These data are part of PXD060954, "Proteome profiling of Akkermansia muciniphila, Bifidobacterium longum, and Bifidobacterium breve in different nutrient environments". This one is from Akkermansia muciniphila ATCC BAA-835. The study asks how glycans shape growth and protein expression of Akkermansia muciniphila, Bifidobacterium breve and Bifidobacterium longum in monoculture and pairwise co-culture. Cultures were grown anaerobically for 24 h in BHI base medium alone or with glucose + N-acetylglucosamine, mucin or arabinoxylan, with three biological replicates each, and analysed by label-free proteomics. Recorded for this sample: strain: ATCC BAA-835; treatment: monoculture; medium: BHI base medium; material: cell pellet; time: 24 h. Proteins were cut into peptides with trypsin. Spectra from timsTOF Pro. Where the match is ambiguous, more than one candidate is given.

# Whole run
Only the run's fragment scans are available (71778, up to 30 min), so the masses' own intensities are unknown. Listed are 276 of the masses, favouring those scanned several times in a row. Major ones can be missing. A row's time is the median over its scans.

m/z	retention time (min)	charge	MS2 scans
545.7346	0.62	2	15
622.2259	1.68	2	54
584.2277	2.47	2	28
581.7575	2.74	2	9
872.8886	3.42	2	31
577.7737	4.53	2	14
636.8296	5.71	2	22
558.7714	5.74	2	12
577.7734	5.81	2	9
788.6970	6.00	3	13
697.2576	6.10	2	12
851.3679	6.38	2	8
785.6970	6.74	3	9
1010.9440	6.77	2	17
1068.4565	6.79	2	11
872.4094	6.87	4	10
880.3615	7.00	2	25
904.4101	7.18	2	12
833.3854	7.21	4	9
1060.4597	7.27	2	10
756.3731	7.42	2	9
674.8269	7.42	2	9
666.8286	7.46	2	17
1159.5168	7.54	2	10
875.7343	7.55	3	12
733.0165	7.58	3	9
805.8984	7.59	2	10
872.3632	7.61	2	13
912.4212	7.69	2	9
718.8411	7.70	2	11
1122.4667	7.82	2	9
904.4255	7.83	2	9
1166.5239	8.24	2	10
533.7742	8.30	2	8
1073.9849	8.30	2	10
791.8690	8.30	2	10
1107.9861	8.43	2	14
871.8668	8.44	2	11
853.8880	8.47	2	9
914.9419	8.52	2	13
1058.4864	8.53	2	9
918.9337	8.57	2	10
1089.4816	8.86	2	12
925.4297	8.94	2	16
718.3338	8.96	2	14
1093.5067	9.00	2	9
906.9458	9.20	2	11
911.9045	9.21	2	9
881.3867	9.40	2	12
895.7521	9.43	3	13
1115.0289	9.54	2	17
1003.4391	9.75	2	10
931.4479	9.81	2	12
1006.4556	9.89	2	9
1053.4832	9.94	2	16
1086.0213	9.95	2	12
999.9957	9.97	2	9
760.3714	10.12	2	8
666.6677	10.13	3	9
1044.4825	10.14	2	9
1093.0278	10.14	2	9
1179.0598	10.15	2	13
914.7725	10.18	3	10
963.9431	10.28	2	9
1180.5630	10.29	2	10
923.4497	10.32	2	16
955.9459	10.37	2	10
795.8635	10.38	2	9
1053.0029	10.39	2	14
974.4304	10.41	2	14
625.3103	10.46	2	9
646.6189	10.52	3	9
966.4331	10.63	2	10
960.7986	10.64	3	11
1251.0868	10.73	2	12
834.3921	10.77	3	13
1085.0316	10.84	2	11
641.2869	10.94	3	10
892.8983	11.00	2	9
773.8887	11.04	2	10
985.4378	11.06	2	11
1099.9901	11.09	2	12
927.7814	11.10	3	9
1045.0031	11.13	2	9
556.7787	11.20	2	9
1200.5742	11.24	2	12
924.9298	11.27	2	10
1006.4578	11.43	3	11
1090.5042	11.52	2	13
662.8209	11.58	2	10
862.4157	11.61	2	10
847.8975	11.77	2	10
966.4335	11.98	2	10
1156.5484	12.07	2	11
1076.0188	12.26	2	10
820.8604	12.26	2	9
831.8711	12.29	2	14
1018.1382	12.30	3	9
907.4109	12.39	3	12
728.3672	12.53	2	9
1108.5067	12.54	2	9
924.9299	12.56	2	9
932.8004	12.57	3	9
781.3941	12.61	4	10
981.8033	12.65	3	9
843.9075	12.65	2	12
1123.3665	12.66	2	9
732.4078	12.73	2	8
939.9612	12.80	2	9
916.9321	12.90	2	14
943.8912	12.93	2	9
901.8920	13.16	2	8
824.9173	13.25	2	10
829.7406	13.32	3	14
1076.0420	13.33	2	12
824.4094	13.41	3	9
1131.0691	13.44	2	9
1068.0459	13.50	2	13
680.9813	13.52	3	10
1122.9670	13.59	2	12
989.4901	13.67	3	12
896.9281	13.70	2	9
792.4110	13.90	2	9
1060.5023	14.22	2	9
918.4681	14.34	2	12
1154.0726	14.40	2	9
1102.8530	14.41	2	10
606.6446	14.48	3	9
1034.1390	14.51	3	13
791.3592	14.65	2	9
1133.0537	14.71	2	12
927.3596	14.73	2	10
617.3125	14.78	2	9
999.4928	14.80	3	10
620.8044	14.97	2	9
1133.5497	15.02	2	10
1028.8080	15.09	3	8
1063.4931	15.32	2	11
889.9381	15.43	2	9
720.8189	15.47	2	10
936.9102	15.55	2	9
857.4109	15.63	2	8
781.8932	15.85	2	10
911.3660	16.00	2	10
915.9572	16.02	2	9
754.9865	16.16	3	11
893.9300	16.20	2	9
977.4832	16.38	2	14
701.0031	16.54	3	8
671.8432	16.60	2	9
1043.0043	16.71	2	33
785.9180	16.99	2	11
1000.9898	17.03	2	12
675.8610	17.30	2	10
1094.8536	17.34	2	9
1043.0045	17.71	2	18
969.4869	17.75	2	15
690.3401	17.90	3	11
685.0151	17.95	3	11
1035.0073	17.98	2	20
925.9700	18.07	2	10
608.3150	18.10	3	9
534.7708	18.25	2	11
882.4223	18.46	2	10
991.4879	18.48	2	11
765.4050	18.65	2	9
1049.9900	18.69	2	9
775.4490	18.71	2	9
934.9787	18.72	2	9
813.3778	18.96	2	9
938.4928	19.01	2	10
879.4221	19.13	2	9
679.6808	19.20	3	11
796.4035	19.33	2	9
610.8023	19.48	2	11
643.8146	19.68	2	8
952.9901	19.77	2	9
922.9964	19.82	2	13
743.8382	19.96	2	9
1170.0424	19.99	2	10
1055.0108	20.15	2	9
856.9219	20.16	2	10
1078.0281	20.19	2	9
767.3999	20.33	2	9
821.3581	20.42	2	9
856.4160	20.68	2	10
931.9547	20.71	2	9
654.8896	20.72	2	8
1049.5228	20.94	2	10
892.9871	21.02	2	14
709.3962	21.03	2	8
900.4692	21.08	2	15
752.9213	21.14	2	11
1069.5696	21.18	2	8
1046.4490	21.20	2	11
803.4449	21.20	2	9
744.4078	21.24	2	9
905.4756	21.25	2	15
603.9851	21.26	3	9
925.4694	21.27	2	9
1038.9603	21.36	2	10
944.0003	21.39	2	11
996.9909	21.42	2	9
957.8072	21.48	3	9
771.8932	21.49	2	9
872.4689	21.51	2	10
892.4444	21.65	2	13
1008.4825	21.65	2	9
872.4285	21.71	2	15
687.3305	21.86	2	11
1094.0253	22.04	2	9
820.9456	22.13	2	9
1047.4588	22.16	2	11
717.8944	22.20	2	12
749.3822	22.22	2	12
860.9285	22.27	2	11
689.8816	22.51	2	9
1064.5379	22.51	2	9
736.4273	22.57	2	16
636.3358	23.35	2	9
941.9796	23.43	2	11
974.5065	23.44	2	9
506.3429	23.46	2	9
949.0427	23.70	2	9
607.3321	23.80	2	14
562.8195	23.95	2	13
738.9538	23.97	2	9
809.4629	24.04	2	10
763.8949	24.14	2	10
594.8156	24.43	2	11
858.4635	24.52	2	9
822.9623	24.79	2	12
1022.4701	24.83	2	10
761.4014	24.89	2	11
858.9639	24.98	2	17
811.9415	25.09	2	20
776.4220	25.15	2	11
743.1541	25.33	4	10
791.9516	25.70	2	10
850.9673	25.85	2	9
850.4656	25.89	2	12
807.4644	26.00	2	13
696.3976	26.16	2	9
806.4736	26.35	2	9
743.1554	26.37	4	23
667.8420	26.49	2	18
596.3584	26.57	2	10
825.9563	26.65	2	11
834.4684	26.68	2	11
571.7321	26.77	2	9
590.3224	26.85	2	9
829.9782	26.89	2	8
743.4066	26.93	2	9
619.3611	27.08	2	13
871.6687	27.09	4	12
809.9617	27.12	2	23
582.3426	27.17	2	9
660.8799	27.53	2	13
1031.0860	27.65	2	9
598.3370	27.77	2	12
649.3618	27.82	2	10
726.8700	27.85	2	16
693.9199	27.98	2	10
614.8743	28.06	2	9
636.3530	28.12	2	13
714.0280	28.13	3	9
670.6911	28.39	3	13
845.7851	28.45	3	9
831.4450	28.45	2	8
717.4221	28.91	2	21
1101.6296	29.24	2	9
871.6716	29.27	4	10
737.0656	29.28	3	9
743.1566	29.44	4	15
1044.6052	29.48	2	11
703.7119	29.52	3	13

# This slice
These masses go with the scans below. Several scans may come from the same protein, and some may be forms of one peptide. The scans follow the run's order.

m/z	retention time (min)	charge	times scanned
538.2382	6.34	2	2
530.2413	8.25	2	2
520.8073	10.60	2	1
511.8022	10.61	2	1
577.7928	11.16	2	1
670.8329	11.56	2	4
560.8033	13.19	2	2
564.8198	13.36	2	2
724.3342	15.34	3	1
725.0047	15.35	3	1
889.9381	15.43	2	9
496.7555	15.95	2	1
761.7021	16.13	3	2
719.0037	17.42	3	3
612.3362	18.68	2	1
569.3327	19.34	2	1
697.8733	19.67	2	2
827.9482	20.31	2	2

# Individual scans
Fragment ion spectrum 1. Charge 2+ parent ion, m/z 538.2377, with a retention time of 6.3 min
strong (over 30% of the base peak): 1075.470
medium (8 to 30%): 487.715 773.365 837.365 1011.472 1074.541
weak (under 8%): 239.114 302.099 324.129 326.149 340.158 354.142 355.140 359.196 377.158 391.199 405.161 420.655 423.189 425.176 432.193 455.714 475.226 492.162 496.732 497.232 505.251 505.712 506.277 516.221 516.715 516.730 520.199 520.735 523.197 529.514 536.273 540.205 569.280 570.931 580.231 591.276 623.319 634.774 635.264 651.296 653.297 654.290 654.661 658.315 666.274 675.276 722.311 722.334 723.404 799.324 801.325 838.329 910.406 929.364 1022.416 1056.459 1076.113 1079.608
Marked peaks:
- 423.19: y3
- 536.27: y4
- 651.30: y5
- 326.15: y5^2+
- 722.33: y6
- 837.37: y7
- 487.72: y8^2+
- 239.11: b2
- 354.14: b3
- 425.18: b4
- 540.21: b5
- 653.30: b6
- 929.36: b8
- 773.37: y7-CH4SO
- 455.71: y8-CH4SO^2+
- 1075.47: precursor
- 302.10: int(DAD)
- 324.13: int(HDA)
Putative peptide: THDADLM[+15.9949]EK [very strong]
Source protein: Protein translocase subunit SecA (secA, B2UPV6)

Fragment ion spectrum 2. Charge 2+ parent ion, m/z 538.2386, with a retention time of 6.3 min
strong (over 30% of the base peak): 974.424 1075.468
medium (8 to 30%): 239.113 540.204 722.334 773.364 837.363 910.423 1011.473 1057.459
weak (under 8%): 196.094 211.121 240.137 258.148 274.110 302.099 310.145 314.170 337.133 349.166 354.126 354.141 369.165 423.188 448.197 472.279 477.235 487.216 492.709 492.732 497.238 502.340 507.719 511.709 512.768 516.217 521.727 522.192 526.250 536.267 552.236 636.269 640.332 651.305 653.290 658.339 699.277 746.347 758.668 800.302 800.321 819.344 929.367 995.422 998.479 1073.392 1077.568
The same precursor as scan 1 and at about the same time. The peaks in common include scan 1's b5, b6, b8, y3, y4, y5, y6 and y7.
Marked peaks:
- 423.19: y3
- 536.27: y4
- 651.31: y5
- 722.33: y6
- 837.36: y7
- 974.42: y8
- 239.11: b2
- 354.14: b3
- 540.20: b5
- 653.29: b6
- 800.32: b7
- 929.37: b8
- 258.15: y2-H2O
- 472.28: y4-CH4SO
- 658.34: y6-CH4SO
- 773.36: y7-CH4SO
- 819.34: y7-H2O
- 910.42: y8-CH4SO
- 522.19: b5-H2O
- 211.12: a2
- 1075.47: precursor
- 302.10: int(DAD)
Putative peptide: THDADLM[+15.9949]EK [very strong]
Source protein: Protein translocase subunit SecA (secA, B2UPV6)

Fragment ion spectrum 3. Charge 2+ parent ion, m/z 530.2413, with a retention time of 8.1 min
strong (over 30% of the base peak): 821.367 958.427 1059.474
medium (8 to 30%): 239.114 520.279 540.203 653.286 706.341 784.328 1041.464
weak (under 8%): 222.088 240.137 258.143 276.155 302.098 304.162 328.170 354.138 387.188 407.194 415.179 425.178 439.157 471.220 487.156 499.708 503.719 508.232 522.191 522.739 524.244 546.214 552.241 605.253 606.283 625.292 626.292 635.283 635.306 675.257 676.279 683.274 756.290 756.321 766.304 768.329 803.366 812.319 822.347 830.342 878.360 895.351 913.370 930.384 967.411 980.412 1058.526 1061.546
Compared with scan 1, this peptide measures about 15.99 Da lighter. The peaks in common include that scan's b2, b3, b4, b5 and b6. Shifted by that mass: scan 1's b8 to 913.37, y3 to 407.19, y4 to 520.28, y5 to 635.31, y6 to 706.34.
Marked peaks:
- 276.16: y2
- 407.19: y3
- 520.28: y4
- 635.31: y5
- 706.34: y6
- 821.37: y7
- 958.43: y8
- 239.11: b2
- 354.14: b3
- 425.18: b4
- 540.20: b5
- 653.29: b6
- 784.33: b7
- 913.37: b8
- 258.14: y2-H2O
- 803.37: y7-H2O
- 522.19: b5-H2O
- 635.28: b6-H2O
- 895.35: b8-H2O
- 625.29: a6
- 1059.47: precursor
- 302.10: int(DAD)
- 415.18: int(DADL)
- 439.16: int(HDAD)
Putative peptide: THDADLMEK [very strong]
Source protein: Protein translocase subunit SecA (secA, B2UPV6)

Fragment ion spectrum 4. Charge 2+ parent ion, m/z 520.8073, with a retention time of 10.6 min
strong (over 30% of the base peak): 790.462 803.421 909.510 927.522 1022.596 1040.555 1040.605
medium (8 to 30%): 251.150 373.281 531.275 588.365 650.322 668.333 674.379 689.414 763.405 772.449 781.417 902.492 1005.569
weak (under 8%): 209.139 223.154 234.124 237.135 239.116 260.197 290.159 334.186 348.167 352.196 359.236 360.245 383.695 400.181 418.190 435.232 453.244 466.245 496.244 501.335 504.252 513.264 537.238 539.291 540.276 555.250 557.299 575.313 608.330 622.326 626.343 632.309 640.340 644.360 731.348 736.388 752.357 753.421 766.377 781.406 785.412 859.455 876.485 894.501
Marked peaks:
- 260.20: y2
- 373.28: y3
- 501.34: y4
- 588.37: y5
- 689.41: y6
- 790.46: y7
- 927.52: y8
- 251.15: b2
- 352.20: b3
- 453.24: b4
- 540.28: b5
- 668.33: b6
- 781.42: b7
- 894.50: b8
- 772.45: y7-H2O
- 909.51: y8-H2O
- 334.19: b3-H2O
- 435.23: b4-H2O
- 650.32: b6-H2O
- 763.41: b7-H2O
- 876.49: b8-H2O
- 223.15: a2
- 640.34: a6
- 753.42: a7
- 1040.61: precursor
- 418.19: int(TTSQ)
Putative peptide: LHTTSQLLK [very strong]
Source protein: Protein translocase subunit SecA (secA, B2UPV6)
Probable co-eluting peptide: HVEVTDAIR/2 at m/z 520.28, with b2 237.14, y3 359.24, y5 575.31, y6 674.38, b7 752.36, y7 803.42, y8 902.49

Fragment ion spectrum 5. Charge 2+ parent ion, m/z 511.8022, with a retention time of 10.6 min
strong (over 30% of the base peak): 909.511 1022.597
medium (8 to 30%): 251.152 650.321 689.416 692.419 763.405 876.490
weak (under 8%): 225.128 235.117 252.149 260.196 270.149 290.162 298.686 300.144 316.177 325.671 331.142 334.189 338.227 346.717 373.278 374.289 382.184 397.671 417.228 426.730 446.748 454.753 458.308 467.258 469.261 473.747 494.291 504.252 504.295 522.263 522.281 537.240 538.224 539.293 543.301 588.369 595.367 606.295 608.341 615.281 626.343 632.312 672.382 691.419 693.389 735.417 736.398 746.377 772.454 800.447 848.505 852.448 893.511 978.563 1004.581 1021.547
Against scan 4, this peptide measures about 18.01 Da lighter. The peaks in common include that scan's b2, y2, y3, y5 and y6. Moved by the same mass: scan 4's b3 to 334.19, b5 to 522.26, b6 to 650.32, b7 to 763.41, b8 to 876.49.
Marked peaks:
- 260.20: y2
- 373.28: y3
- 588.37: y5
- 689.42: y6
- 772.45: y7
- 909.51: y8
- 251.15: b2
- 334.19: b3
- 522.26: b5
- 650.32: b6
- 763.41: b7
- 876.49: b8
- 672.38: y6-NH3
- 446.75: y8-NH3^2+
- 316.18: b3-H2O
- 417.23: b4-H2O
- 504.25: b5-H2O
- 632.31: b6-H2O
- 746.38: b7-NH3
- 1022.60: precursor
Putative peptide: LHT[-18.0106]TSQLLK [strong]
Source protein: Protein translocase subunit SecA (secA, B2UPV6)

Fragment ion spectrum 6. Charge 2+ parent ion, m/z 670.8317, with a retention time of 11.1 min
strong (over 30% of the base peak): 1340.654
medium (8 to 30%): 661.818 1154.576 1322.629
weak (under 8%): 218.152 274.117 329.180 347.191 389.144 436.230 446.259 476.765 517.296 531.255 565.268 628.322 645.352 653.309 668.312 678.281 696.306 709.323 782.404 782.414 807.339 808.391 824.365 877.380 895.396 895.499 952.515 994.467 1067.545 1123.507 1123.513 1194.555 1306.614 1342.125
Marked peaks:
- 218.15: y2
- 347.19: y3
- 446.26: y4
- 517.30: y5
- 645.35: y6
- 782.41: y7
- 895.50: y8
- 952.52: y9
- 476.77: y9^2+
- 1067.55: y10
- 1154.58: y11
- 274.12: b2
- 389.14: b3
- 696.31: b6
- 824.37: b7
- 895.40: b8
- 994.47: b9
- 1123.51: b10
- 1194.56: b11
- 329.18: y3-H2O
- 628.32: y6-NH3
- 807.34: b7-NH3
- 668.31: a6
- 1340.65: precursor
- 436.23: int(GLHQ)
Putative peptide: WSDGLHQAVEAK [very strong]
Source protein: Protein translocase subunit SecA (secA, B2UPV6)

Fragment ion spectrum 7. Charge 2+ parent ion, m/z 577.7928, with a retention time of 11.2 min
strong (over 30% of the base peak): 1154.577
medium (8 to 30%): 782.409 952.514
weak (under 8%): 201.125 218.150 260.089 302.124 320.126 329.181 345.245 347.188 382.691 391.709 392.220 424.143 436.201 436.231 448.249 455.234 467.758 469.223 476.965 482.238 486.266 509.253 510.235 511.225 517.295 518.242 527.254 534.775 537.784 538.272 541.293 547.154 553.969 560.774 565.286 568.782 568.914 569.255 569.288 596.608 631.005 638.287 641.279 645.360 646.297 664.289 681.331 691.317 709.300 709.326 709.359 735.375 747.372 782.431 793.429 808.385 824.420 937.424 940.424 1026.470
Against scan 6, this peptide measures about 186.08 Da lighter. The peaks in common include scan 6's y2, y3, y5, y6, y7 and y9. Moved by the same mass: that scan's b6 to 510.24 (b5 here), b7 to 638.29 (b6 here), b8 to 709.33 (b7 here), b9 to 808.39 (b8 here), b10 to 937.42 (b9 here).
Marked peaks:
- 218.15: y2
- 347.19: y3
- 517.30: y5
- 645.36: y6
- 782.41: y7
- 391.71: y7^2+
- 448.25: y8^2+
- 952.51: y9
- 260.09: b3
- 510.24: b5
- 638.29: b6
- 709.33: b7
- 808.39: b8
- 937.42: b9
- 469.22: b9^2+
- 201.13: y2-NH3
- 329.18: y3-H2O
- 467.76: y9-H2O^2+
- 691.32: b7-H2O
- 681.33: a7
- 568.78: precursor-H2O^2+
- 569.29: precursor-NH3^2+
- 1154.58: precursor
- 436.23: int(GLHQ)
Putative peptide: SDGLHQAVEAK [very strong]
Source protein: Protein translocase subunit SecA (secA, B2UPV6)

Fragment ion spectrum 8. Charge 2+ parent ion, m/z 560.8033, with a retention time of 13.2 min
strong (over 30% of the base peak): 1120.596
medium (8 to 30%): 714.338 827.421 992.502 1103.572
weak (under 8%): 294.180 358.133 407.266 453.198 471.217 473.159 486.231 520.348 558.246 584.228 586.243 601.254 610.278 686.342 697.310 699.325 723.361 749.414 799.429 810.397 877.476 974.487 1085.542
Marked peaks:
- 294.18: y2
- 407.27: y3
- 520.35: y4
- 749.41: y6
- 877.48: y7
- 992.50: y8
- 486.23: b4
- 601.25: b5
- 714.34: b6
- 827.42: b7
- 974.49: b8
- 584.23: b5-NH3
- 697.31: b6-NH3
- 810.40: b7-NH3
- 686.34: a6
- 799.43: a7
- 1120.60: precursor
- 358.13: int(DQN)
- 471.22: int(QNDL)
- 473.16: int(DQND)
Putative peptide: KDQNDLIFK [very strong]
Source protein: Protein translocase subunit SecA (secA, B2UPV6)

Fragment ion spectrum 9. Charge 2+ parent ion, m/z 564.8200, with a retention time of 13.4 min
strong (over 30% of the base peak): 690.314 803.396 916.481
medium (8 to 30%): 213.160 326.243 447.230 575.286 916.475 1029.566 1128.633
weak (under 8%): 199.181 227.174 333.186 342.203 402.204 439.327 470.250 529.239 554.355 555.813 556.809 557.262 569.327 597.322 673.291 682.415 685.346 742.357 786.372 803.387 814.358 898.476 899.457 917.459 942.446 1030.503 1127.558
Marked peaks:
- 333.19: y3
- 447.23: y4
- 575.29: y5
- 690.31: y6
- 803.40: y7
- 402.20: y7^2+
- 916.48: y8
- 1029.57: y9
- 213.16: b2
- 326.24: b3
- 439.33: b4
- 554.36: b5
- 682.42: b6
- 673.29: y6-NH3
- 786.37: y7-NH3
- 898.48: y8-H2O
- 899.46: y8-NH3
- 555.81: precursor-H2O^2+
- 1128.63: precursor
- 199.18: int(II-CO)
- 227.17: int(II)
- 342.20: int(IID)
Putative peptide: VIIIDQNTGR [very strong]
Source protein: Protein translocase subunit SecA (secA, B2UPV6)

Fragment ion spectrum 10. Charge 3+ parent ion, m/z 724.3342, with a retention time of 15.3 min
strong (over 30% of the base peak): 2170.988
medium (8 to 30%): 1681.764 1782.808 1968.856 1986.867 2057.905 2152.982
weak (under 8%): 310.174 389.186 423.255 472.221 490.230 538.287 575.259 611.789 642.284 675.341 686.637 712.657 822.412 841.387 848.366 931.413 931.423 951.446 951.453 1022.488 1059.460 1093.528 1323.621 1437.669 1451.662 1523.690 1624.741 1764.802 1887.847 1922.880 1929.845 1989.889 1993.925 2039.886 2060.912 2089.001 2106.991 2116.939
Marked peaks:
- 310.17: y2
- 423.26: y3
- 538.29: y4
- 675.34: y5
- 822.41: y6
- 951.45: y7
- 1022.49: y8
- 1093.53: y9
- 611.79: y10^2+
- 1323.62: y11
- 1523.69: y13
- 1624.74: y14
- 1681.76: y15
- 841.39: y15^2+
- 1782.81: y16
- 1929.85: y17
- 1986.87: y18
- 2057.91: y19
- 686.64: y19^3+
- 389.19: b4
- 490.23: b5
- 931.41: b18^2+
- 1764.80: y16-H2O
- 1922.88: y18-CH4SO
- 1968.86: y18-H2O
- 2039.89: y19-H2O
- 472.22: b5-H2O
- 931.42: b10-H2O
- 2170.99: precursor
Putative peptide: LAGM[+15.9949]TGTAETEAAEFHDIYK [very strong]
Source protein: Protein translocase subunit SecA (secA, B2UPV6)

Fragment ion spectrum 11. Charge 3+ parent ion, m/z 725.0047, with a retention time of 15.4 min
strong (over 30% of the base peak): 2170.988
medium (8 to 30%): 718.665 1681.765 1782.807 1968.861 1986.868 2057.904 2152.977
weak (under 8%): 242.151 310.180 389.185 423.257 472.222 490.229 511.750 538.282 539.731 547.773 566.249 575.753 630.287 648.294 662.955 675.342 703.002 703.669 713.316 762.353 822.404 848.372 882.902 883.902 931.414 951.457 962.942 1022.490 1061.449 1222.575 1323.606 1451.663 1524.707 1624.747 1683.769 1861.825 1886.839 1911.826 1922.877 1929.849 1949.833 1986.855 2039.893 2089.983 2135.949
Marked peaks:
- 310.18: y2
- 423.26: y3
- 538.28: y4
- 675.34: y5
- 822.40: y6
- 951.46: y7
- 1022.49: y8
- 511.75: y8^2+
- 1222.58: y10
- 1323.61: y11
- 762.35: y13^2+
- 1624.75: y14
- 1681.77: y15
- 1782.81: y16
- 1929.85: y17
- 1986.87: y18
- 2057.90: y19
- 242.15: b3
- 389.19: b4
- 490.23: b5
- 648.29: b7
- 848.37: b9
- 1861.83: b18
- 931.41: b18^2+
- 882.90: y16-H2O^2+
- 1911.83: y17-H2O
- 1922.88: y18-CH4SO
- 1968.86: y18-H2O
- 2039.89: y19-H2O
- 472.22: b5-H2O
- 630.29: b7-H2O
- 703.00: precursor-CH4SO^3+
- 718.67: precursor-NH3^3+
- 2170.99: precursor
Putative peptide: LAGM[+15.9949]TGTAETEAAEFHDIYK with an M+2 precursor [very strong]
Source protein: Protein translocase subunit SecA (secA, B2UPV6)

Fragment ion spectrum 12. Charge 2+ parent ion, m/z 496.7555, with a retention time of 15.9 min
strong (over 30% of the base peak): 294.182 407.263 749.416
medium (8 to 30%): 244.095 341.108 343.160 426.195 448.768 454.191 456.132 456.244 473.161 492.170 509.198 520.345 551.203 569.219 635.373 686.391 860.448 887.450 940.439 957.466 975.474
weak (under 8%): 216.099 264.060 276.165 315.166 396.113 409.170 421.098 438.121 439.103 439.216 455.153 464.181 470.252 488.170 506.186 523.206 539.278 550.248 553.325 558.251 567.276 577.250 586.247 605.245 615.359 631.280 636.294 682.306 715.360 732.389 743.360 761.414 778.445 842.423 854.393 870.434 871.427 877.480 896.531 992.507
Relative to scan 8, this peptide measures about 128.10 Da lighter. The peaks in common include that scan's y2, y3, y4, y6 and y7. Shifted by that mass: scan 8's b5 to 473.16 (b4 here), b6 to 586.25 (b5 here).
Marked peaks:
- 294.18: y2
- 407.26: y3
- 520.35: y4
- 635.37: y5
- 749.42: y6
- 877.48: y7
- 244.10: b2
- 473.16: b4
- 586.25: b5
- 732.39: y6-NH3
- 860.45: y7-NH3
- 341.11: b3-NH3
- 455.15: b4-H2O
- 456.13: b4-NH3
- 569.22: b5-NH3
- 682.31: b6-NH3
- 216.10: a2
- 558.25: a5
- 992.51: precursor
- 343.16: int(NDL)
- 456.24: int(NDLI)
Putative peptide: DQNDLIFK [very strong]
Source protein: Protein translocase subunit SecA (secA, B2UPV6)

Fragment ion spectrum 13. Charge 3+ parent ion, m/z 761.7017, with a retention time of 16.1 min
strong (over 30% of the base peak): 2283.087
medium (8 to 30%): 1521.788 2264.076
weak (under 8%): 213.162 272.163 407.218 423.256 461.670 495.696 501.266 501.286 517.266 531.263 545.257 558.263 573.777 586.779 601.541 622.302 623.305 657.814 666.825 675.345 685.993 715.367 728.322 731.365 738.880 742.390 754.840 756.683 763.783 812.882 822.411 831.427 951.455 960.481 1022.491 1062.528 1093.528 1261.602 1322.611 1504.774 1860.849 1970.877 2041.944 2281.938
Relative to scan 10, the neutral mass is about 112.10 Da heavier. Shared peaks include scan 10's y3, y5, y6, y7, y8 and y9. Moved by the same mass: scan 10's b4 to 501.29 (b5 here).
Marked peaks:
- 423.26: y3
- 675.35: y5
- 822.41: y6
- 951.46: y7
- 1022.49: y8
- 1093.53: y9
- 812.88: y14^2+
- 1970.88: y18
- 501.29: b5
- 831.43: b9
- 960.48: b10
- 531.26: b11^2+
- 1261.60: b13
- 666.83: b14^2+
- 1860.85: b18
- 742.39: b8-H2O
- 407.22: b9-H2O^2+
- 586.78: b12-H2O^2+
- 622.30: b13-H2O^2+
- 657.81: b14-H2O^2+
- 2283.09: precursor
Putative peptide: KLAGMTGTAETEAAEFHDIYK [very strong]
Source protein: Protein translocase subunit SecA (secA, B2UPV6)

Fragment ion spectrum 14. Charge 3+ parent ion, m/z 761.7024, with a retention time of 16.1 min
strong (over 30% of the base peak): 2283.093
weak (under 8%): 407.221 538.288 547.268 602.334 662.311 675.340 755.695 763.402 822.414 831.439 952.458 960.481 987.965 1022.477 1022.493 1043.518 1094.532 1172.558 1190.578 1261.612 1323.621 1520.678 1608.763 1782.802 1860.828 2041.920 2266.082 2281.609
The same precursor as scan 13 and at about the same time. Shared peaks include scan 13's b9, b10, b13, b18, y5, y6 and y8.
Marked peaks:
- 538.29: y4
- 675.34: y5
- 822.41: y6
- 1022.49: y8
- 547.27: y9^2+
- 1323.62: y11
- 662.31: y11^2+
- 1782.80: y16
- 2041.92: y19
- 602.33: b6
- 831.44: b9
- 960.48: b10
- 1190.58: b12
- 1261.61: b13
- 1608.76: b16
- 1860.83: b18
- 407.22: b9-H2O^2+
- 1043.52: b11-H2O
- 1172.56: b12-H2O
- 755.70: precursor-H2O^3+
- 2283.09: precursor
Putative peptide: KLAGMTGTAETEAAEFHDIYK [very strong]
Source protein: Protein translocase subunit SecA (secA, B2UPV6)

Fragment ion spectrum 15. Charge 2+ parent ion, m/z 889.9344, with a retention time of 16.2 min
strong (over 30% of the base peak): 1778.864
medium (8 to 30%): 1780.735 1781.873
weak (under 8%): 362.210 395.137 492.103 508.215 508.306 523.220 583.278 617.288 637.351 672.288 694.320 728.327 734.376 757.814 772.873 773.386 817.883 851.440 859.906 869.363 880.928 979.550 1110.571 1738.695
Marked peaks:
- 508.31: y4
- 637.35: y5
- 851.44: y7
- 979.55: y8
- 772.87: y12^2+
- 395.14: b3
- 508.22: b4
- 880.93: precursor-H2O^2+
Putative peptide: AYC[+57.0215]IYEKDVEYVVK [strong]
Source protein: Protein translocase subunit SecA (secA, B2UPV6)

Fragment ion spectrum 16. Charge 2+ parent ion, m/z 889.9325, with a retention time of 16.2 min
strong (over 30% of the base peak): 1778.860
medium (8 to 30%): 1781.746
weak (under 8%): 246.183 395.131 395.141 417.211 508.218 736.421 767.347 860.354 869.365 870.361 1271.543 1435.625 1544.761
Marked peaks:
- 246.18: y2
- 736.42: y6
- 1544.76: y12
- 395.14: b3
- 508.22: b4
- 1271.54: b10
- 767.35: b12^2+
- 1778.86: precursor
Putative peptide: AYC[+57.0215]IYEKDVEYVVK [strong]
Source protein: Protein translocase subunit SecA (secA, B2UPV6)

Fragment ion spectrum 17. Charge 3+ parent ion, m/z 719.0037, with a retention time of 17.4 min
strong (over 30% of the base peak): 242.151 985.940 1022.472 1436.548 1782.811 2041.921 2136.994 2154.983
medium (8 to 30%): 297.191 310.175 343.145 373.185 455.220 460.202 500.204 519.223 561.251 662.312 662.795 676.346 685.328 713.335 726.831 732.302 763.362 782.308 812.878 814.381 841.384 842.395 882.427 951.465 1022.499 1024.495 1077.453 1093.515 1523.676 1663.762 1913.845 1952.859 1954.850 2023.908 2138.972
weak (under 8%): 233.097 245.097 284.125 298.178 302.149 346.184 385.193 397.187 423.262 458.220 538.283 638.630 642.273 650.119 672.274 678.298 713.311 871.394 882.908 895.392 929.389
Relative to scan 10, this peptide measures about 15.99 Da lighter. The peaks in common include scan 10's y3, y4, y7, y8, y9, y13, y15^2+ and y16. Shifted by that mass: that scan's b4 to 373.19, y17 to 1913.85, y19 to 2041.92.
Marked peaks:
- 310.18: y2
- 423.26: y3
- 538.28: y4
- 951.47: y7
- 1022.50: y8
- 1093.52: y9
- 662.31: y11^2+
- 726.83: y12^2+
- 1523.68: y13
- 812.88: y14^2+
- 841.38: y15^2+
- 1782.81: y16
- 1913.85: y17
- 985.94: y18^2+
- 2041.92: y19
- 242.15: b3
- 373.19: b4
- 1663.76: y15-H2O
- 882.91: y16-H2O^2+
- 1952.86: y18-H2O
- 2023.91: y19-H2O
- 685.33: b8-H2O
- 814.38: b9-H2O
- 713.34: precursor-NH3^3+
- 2154.98: precursor
Putative peptide: LAGMTGTAETEAAEFHDIYK [very strong]
Source protein: Protein translocase subunit SecA (secA, B2UPV6)

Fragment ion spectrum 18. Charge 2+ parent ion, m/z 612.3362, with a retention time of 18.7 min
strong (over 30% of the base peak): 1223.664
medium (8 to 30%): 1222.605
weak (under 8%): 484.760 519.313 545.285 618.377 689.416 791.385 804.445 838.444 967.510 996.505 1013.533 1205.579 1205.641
Marked peaks:
- 545.29: y4
- 1013.53: y8
- 996.51: y8-NH3
- 1223.66: precursor
Putative peptide: PIPTNRPC[+57.0215]IR [weak]
Source protein: Protein translocase subunit SecA (secA, B2UPV6), if the peptide is right

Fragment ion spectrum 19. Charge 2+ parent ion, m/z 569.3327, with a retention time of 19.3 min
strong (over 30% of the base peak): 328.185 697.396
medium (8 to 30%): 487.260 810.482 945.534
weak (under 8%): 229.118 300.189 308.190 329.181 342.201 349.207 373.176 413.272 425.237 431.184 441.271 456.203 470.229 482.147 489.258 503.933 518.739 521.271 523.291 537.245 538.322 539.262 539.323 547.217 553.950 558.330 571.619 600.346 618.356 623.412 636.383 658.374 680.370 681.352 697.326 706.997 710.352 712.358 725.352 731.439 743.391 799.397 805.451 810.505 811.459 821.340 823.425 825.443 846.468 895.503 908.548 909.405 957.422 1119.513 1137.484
Marked peaks:
- 487.26: y4
- 600.35: y5
- 697.40: y6
- 349.21: y6^2+
- 810.48: y7
- 229.12: b2
- 328.19: b3
- 441.27: b4
- 538.32: b5
- 680.37: y6-NH3
- 945.53: b9-H2O
- 300.19: a3
- 413.27: a4
- 425.24: int(DVLP)
Putative peptide: LDVLPIPTNR [very strong]
Source protein: Protein translocase subunit SecA (secA, B2UPV6)

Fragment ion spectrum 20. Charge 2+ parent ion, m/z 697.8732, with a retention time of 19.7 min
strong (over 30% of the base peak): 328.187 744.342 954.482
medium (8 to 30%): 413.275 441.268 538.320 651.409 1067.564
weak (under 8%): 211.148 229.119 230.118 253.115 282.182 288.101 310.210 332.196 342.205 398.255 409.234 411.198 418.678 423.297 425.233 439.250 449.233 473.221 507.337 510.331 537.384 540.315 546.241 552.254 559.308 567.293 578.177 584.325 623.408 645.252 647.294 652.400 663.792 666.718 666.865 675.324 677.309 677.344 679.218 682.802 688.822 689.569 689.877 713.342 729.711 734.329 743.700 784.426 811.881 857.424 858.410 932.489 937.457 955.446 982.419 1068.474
Against scan 19, the neutral mass is about 257.08 Da heavier. Recurring here: scan 19's b2, b3, b4 and b5. Moved by the same mass: that scan's y4 to 744.34 (y6 here), y5 to 857.42 (y7 here), y6 to 954.48 (y8 here), y7 to 1067.56 (y9 here).
Marked peaks:
- 546.24: y4
- 647.29: y5
- 744.34: y6
- 857.42: y7
- 954.48: y8
- 1067.56: y9
- 229.12: b2
- 328.19: b3
- 441.27: b4
- 538.32: b5
- 651.41: b6
- 937.46: y8-NH3
- 413.28: a4
- 510.33: a5
- 623.41: a6
- 310.21: int(VLP)
- 423.30: int(VLPI)
Putative peptide: LDVLPIPTNRPC[+57.0215] [very strong]
Source protein: Protein translocase subunit SecA (secA, B2UPV6)

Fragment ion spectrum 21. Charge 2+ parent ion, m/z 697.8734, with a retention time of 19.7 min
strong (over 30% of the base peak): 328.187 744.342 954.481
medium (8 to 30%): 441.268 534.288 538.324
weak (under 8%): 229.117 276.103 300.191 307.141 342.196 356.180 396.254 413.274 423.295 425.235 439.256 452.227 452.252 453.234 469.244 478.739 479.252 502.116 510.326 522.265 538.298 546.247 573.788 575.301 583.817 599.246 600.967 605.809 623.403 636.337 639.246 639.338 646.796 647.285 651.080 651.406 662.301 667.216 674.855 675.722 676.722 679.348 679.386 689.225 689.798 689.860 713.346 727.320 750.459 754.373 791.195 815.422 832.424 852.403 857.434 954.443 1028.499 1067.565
The same precursor as scan 20 and at about the same time. Recurring here: scan 20's b5, b6, y4, y5, y6, y7, y8 and y9.
Marked peaks:
- 276.10: y2
- 546.25: y4
- 647.29: y5
- 744.34: y6
- 857.43: y7
- 954.48: y8
- 1067.57: y9
- 534.29: y9^2+
- 583.82: y10^2+
- 229.12: b2
- 328.19: b3
- 441.27: b4
- 538.32: b5
- 651.41: b6
- 727.32: y6-NH3
- 575.30: y10-NH3^2+
- 300.19: a3
- 413.27: a4
- 510.33: a5
- 423.30: int(VLPI)
- 679.39: int(PIPTNR)
Putative peptide: LDVLPIPTNRPC[+57.0215] [very strong]
Source protein: Protein translocase subunit SecA (secA, B2UPV6)

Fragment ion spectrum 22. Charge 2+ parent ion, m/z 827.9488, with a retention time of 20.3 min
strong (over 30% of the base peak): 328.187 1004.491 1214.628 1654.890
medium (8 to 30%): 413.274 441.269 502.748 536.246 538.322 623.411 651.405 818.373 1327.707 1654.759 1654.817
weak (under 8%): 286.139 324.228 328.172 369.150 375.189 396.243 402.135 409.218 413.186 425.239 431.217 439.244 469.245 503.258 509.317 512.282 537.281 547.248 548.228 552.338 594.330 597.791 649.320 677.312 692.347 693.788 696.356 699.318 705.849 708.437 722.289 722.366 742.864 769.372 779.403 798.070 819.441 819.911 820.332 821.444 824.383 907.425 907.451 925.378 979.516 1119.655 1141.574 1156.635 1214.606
Compared with scan 21, the neutral mass is about 260.15 Da heavier. The peaks in common include scan 21's b3, b4, b5 and b6. Shifted by that mass: scan 21's y2 to 536.25 (y4 here), y6 to 1004.49 (y8 here), y8 to 1214.63 (y10 here), y9 to 1327.71 (y11 here).
Marked peaks:
- 536.25: y4
- 692.35: y5
- 1004.49: y8
- 502.75: y8^2+
- 1214.63: y10
- 1327.71: y11
- 328.19: b3
- 441.27: b4
- 538.32: b5
- 651.41: b6
- 1119.66: b10
- 413.27: a4
- 623.41: a6
- 819.44: precursor-NH3^2+
- 1654.89: precursor
- 324.23: int(LPI)
- 425.24: int(DVLP)
Putative peptide: LDVLPIPTNRPC[+47.9847]IR [strong]
Source protein: Protein translocase subunit SecA (secA, B2UPV6)

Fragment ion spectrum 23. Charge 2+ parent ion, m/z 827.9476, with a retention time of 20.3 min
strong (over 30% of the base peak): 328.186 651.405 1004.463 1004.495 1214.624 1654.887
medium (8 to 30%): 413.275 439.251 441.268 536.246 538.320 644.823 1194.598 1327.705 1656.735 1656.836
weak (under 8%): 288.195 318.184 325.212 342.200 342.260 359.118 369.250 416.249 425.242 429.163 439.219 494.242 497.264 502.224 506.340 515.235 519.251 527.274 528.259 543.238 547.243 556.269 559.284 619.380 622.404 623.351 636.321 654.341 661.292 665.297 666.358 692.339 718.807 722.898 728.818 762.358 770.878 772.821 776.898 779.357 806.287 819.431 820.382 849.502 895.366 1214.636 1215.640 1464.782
The same precursor as scan 22 and at about the same time. Recurring here: scan 22's b4, b5, b6, y4, y5, y8, y10 and y11.
Marked peaks:
- 536.25: y4
- 692.34: y5
- 1004.50: y8
- 559.28: y9^2+
- 1214.64: y10
- 1327.71: y11
- 328.19: b3
- 441.27: b4
- 538.32: b5
- 651.41: b6
- 849.50: b8
- 413.28: a4
- 819.43: precursor-NH3^2+
- 1654.89: precursor
- 1215.64: y10 iso1
Putative peptide: LDVLPIPTNRPC[+47.9847]IR [strong]
Source protein: Protein translocase subunit SecA (secA, B2UPV6)

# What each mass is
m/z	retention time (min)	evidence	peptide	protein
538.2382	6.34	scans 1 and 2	THDADLM[+15.9949]EK	secA
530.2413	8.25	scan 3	THDADLMEK	secA
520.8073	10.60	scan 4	LHTTSQLLK	secA
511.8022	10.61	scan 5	LHT[-18.0106]TSQLLK	secA
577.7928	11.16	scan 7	SDGLHQAVEAK	secA
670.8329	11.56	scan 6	WSDGLHQAVEAK	secA
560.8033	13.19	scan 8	KDQNDLIFK	secA
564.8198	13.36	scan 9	VIIIDQNTGR	secA
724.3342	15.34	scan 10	LAGM[+15.9949]TGTAETEAAEFHDIYK	secA
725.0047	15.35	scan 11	LAGM[+15.9949]TGTAETEAAEFHDIYK with an M+2 precursor	secA
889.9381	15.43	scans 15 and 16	AYC[+57.0215]IYEKDVEYVVK	secA
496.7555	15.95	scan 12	DQNDLIFK	secA
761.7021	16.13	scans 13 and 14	KLAGMTGTAETEAAEFHDIYK	secA
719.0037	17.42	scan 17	LAGMTGTAETEAAEFHDIYK	secA
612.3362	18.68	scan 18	PIPTNRPC[+57.0215]IR (uncertain)	secA, if the peptide is right
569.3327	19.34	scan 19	LDVLPIPTNR	secA
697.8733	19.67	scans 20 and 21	LDVLPIPTNRPC[+57.0215]	secA
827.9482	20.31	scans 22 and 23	LDVLPIPTNRPC[+47.9847]IR	secA

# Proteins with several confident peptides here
- Scans 1, 2, 3, 4, 5, 6, 7, 8, 9, 10, 11, 12, 13, 14, 15, 16, 17, 19, 20, 21, 22 and 23: 13 peptides of Protein translocase subunit SecA (secA, B2UPV6). These scans cover residues 418-426, 480-502, 506-515, 522-533 and 559-602 of its 1117 residues. Scan 18 may belong here too.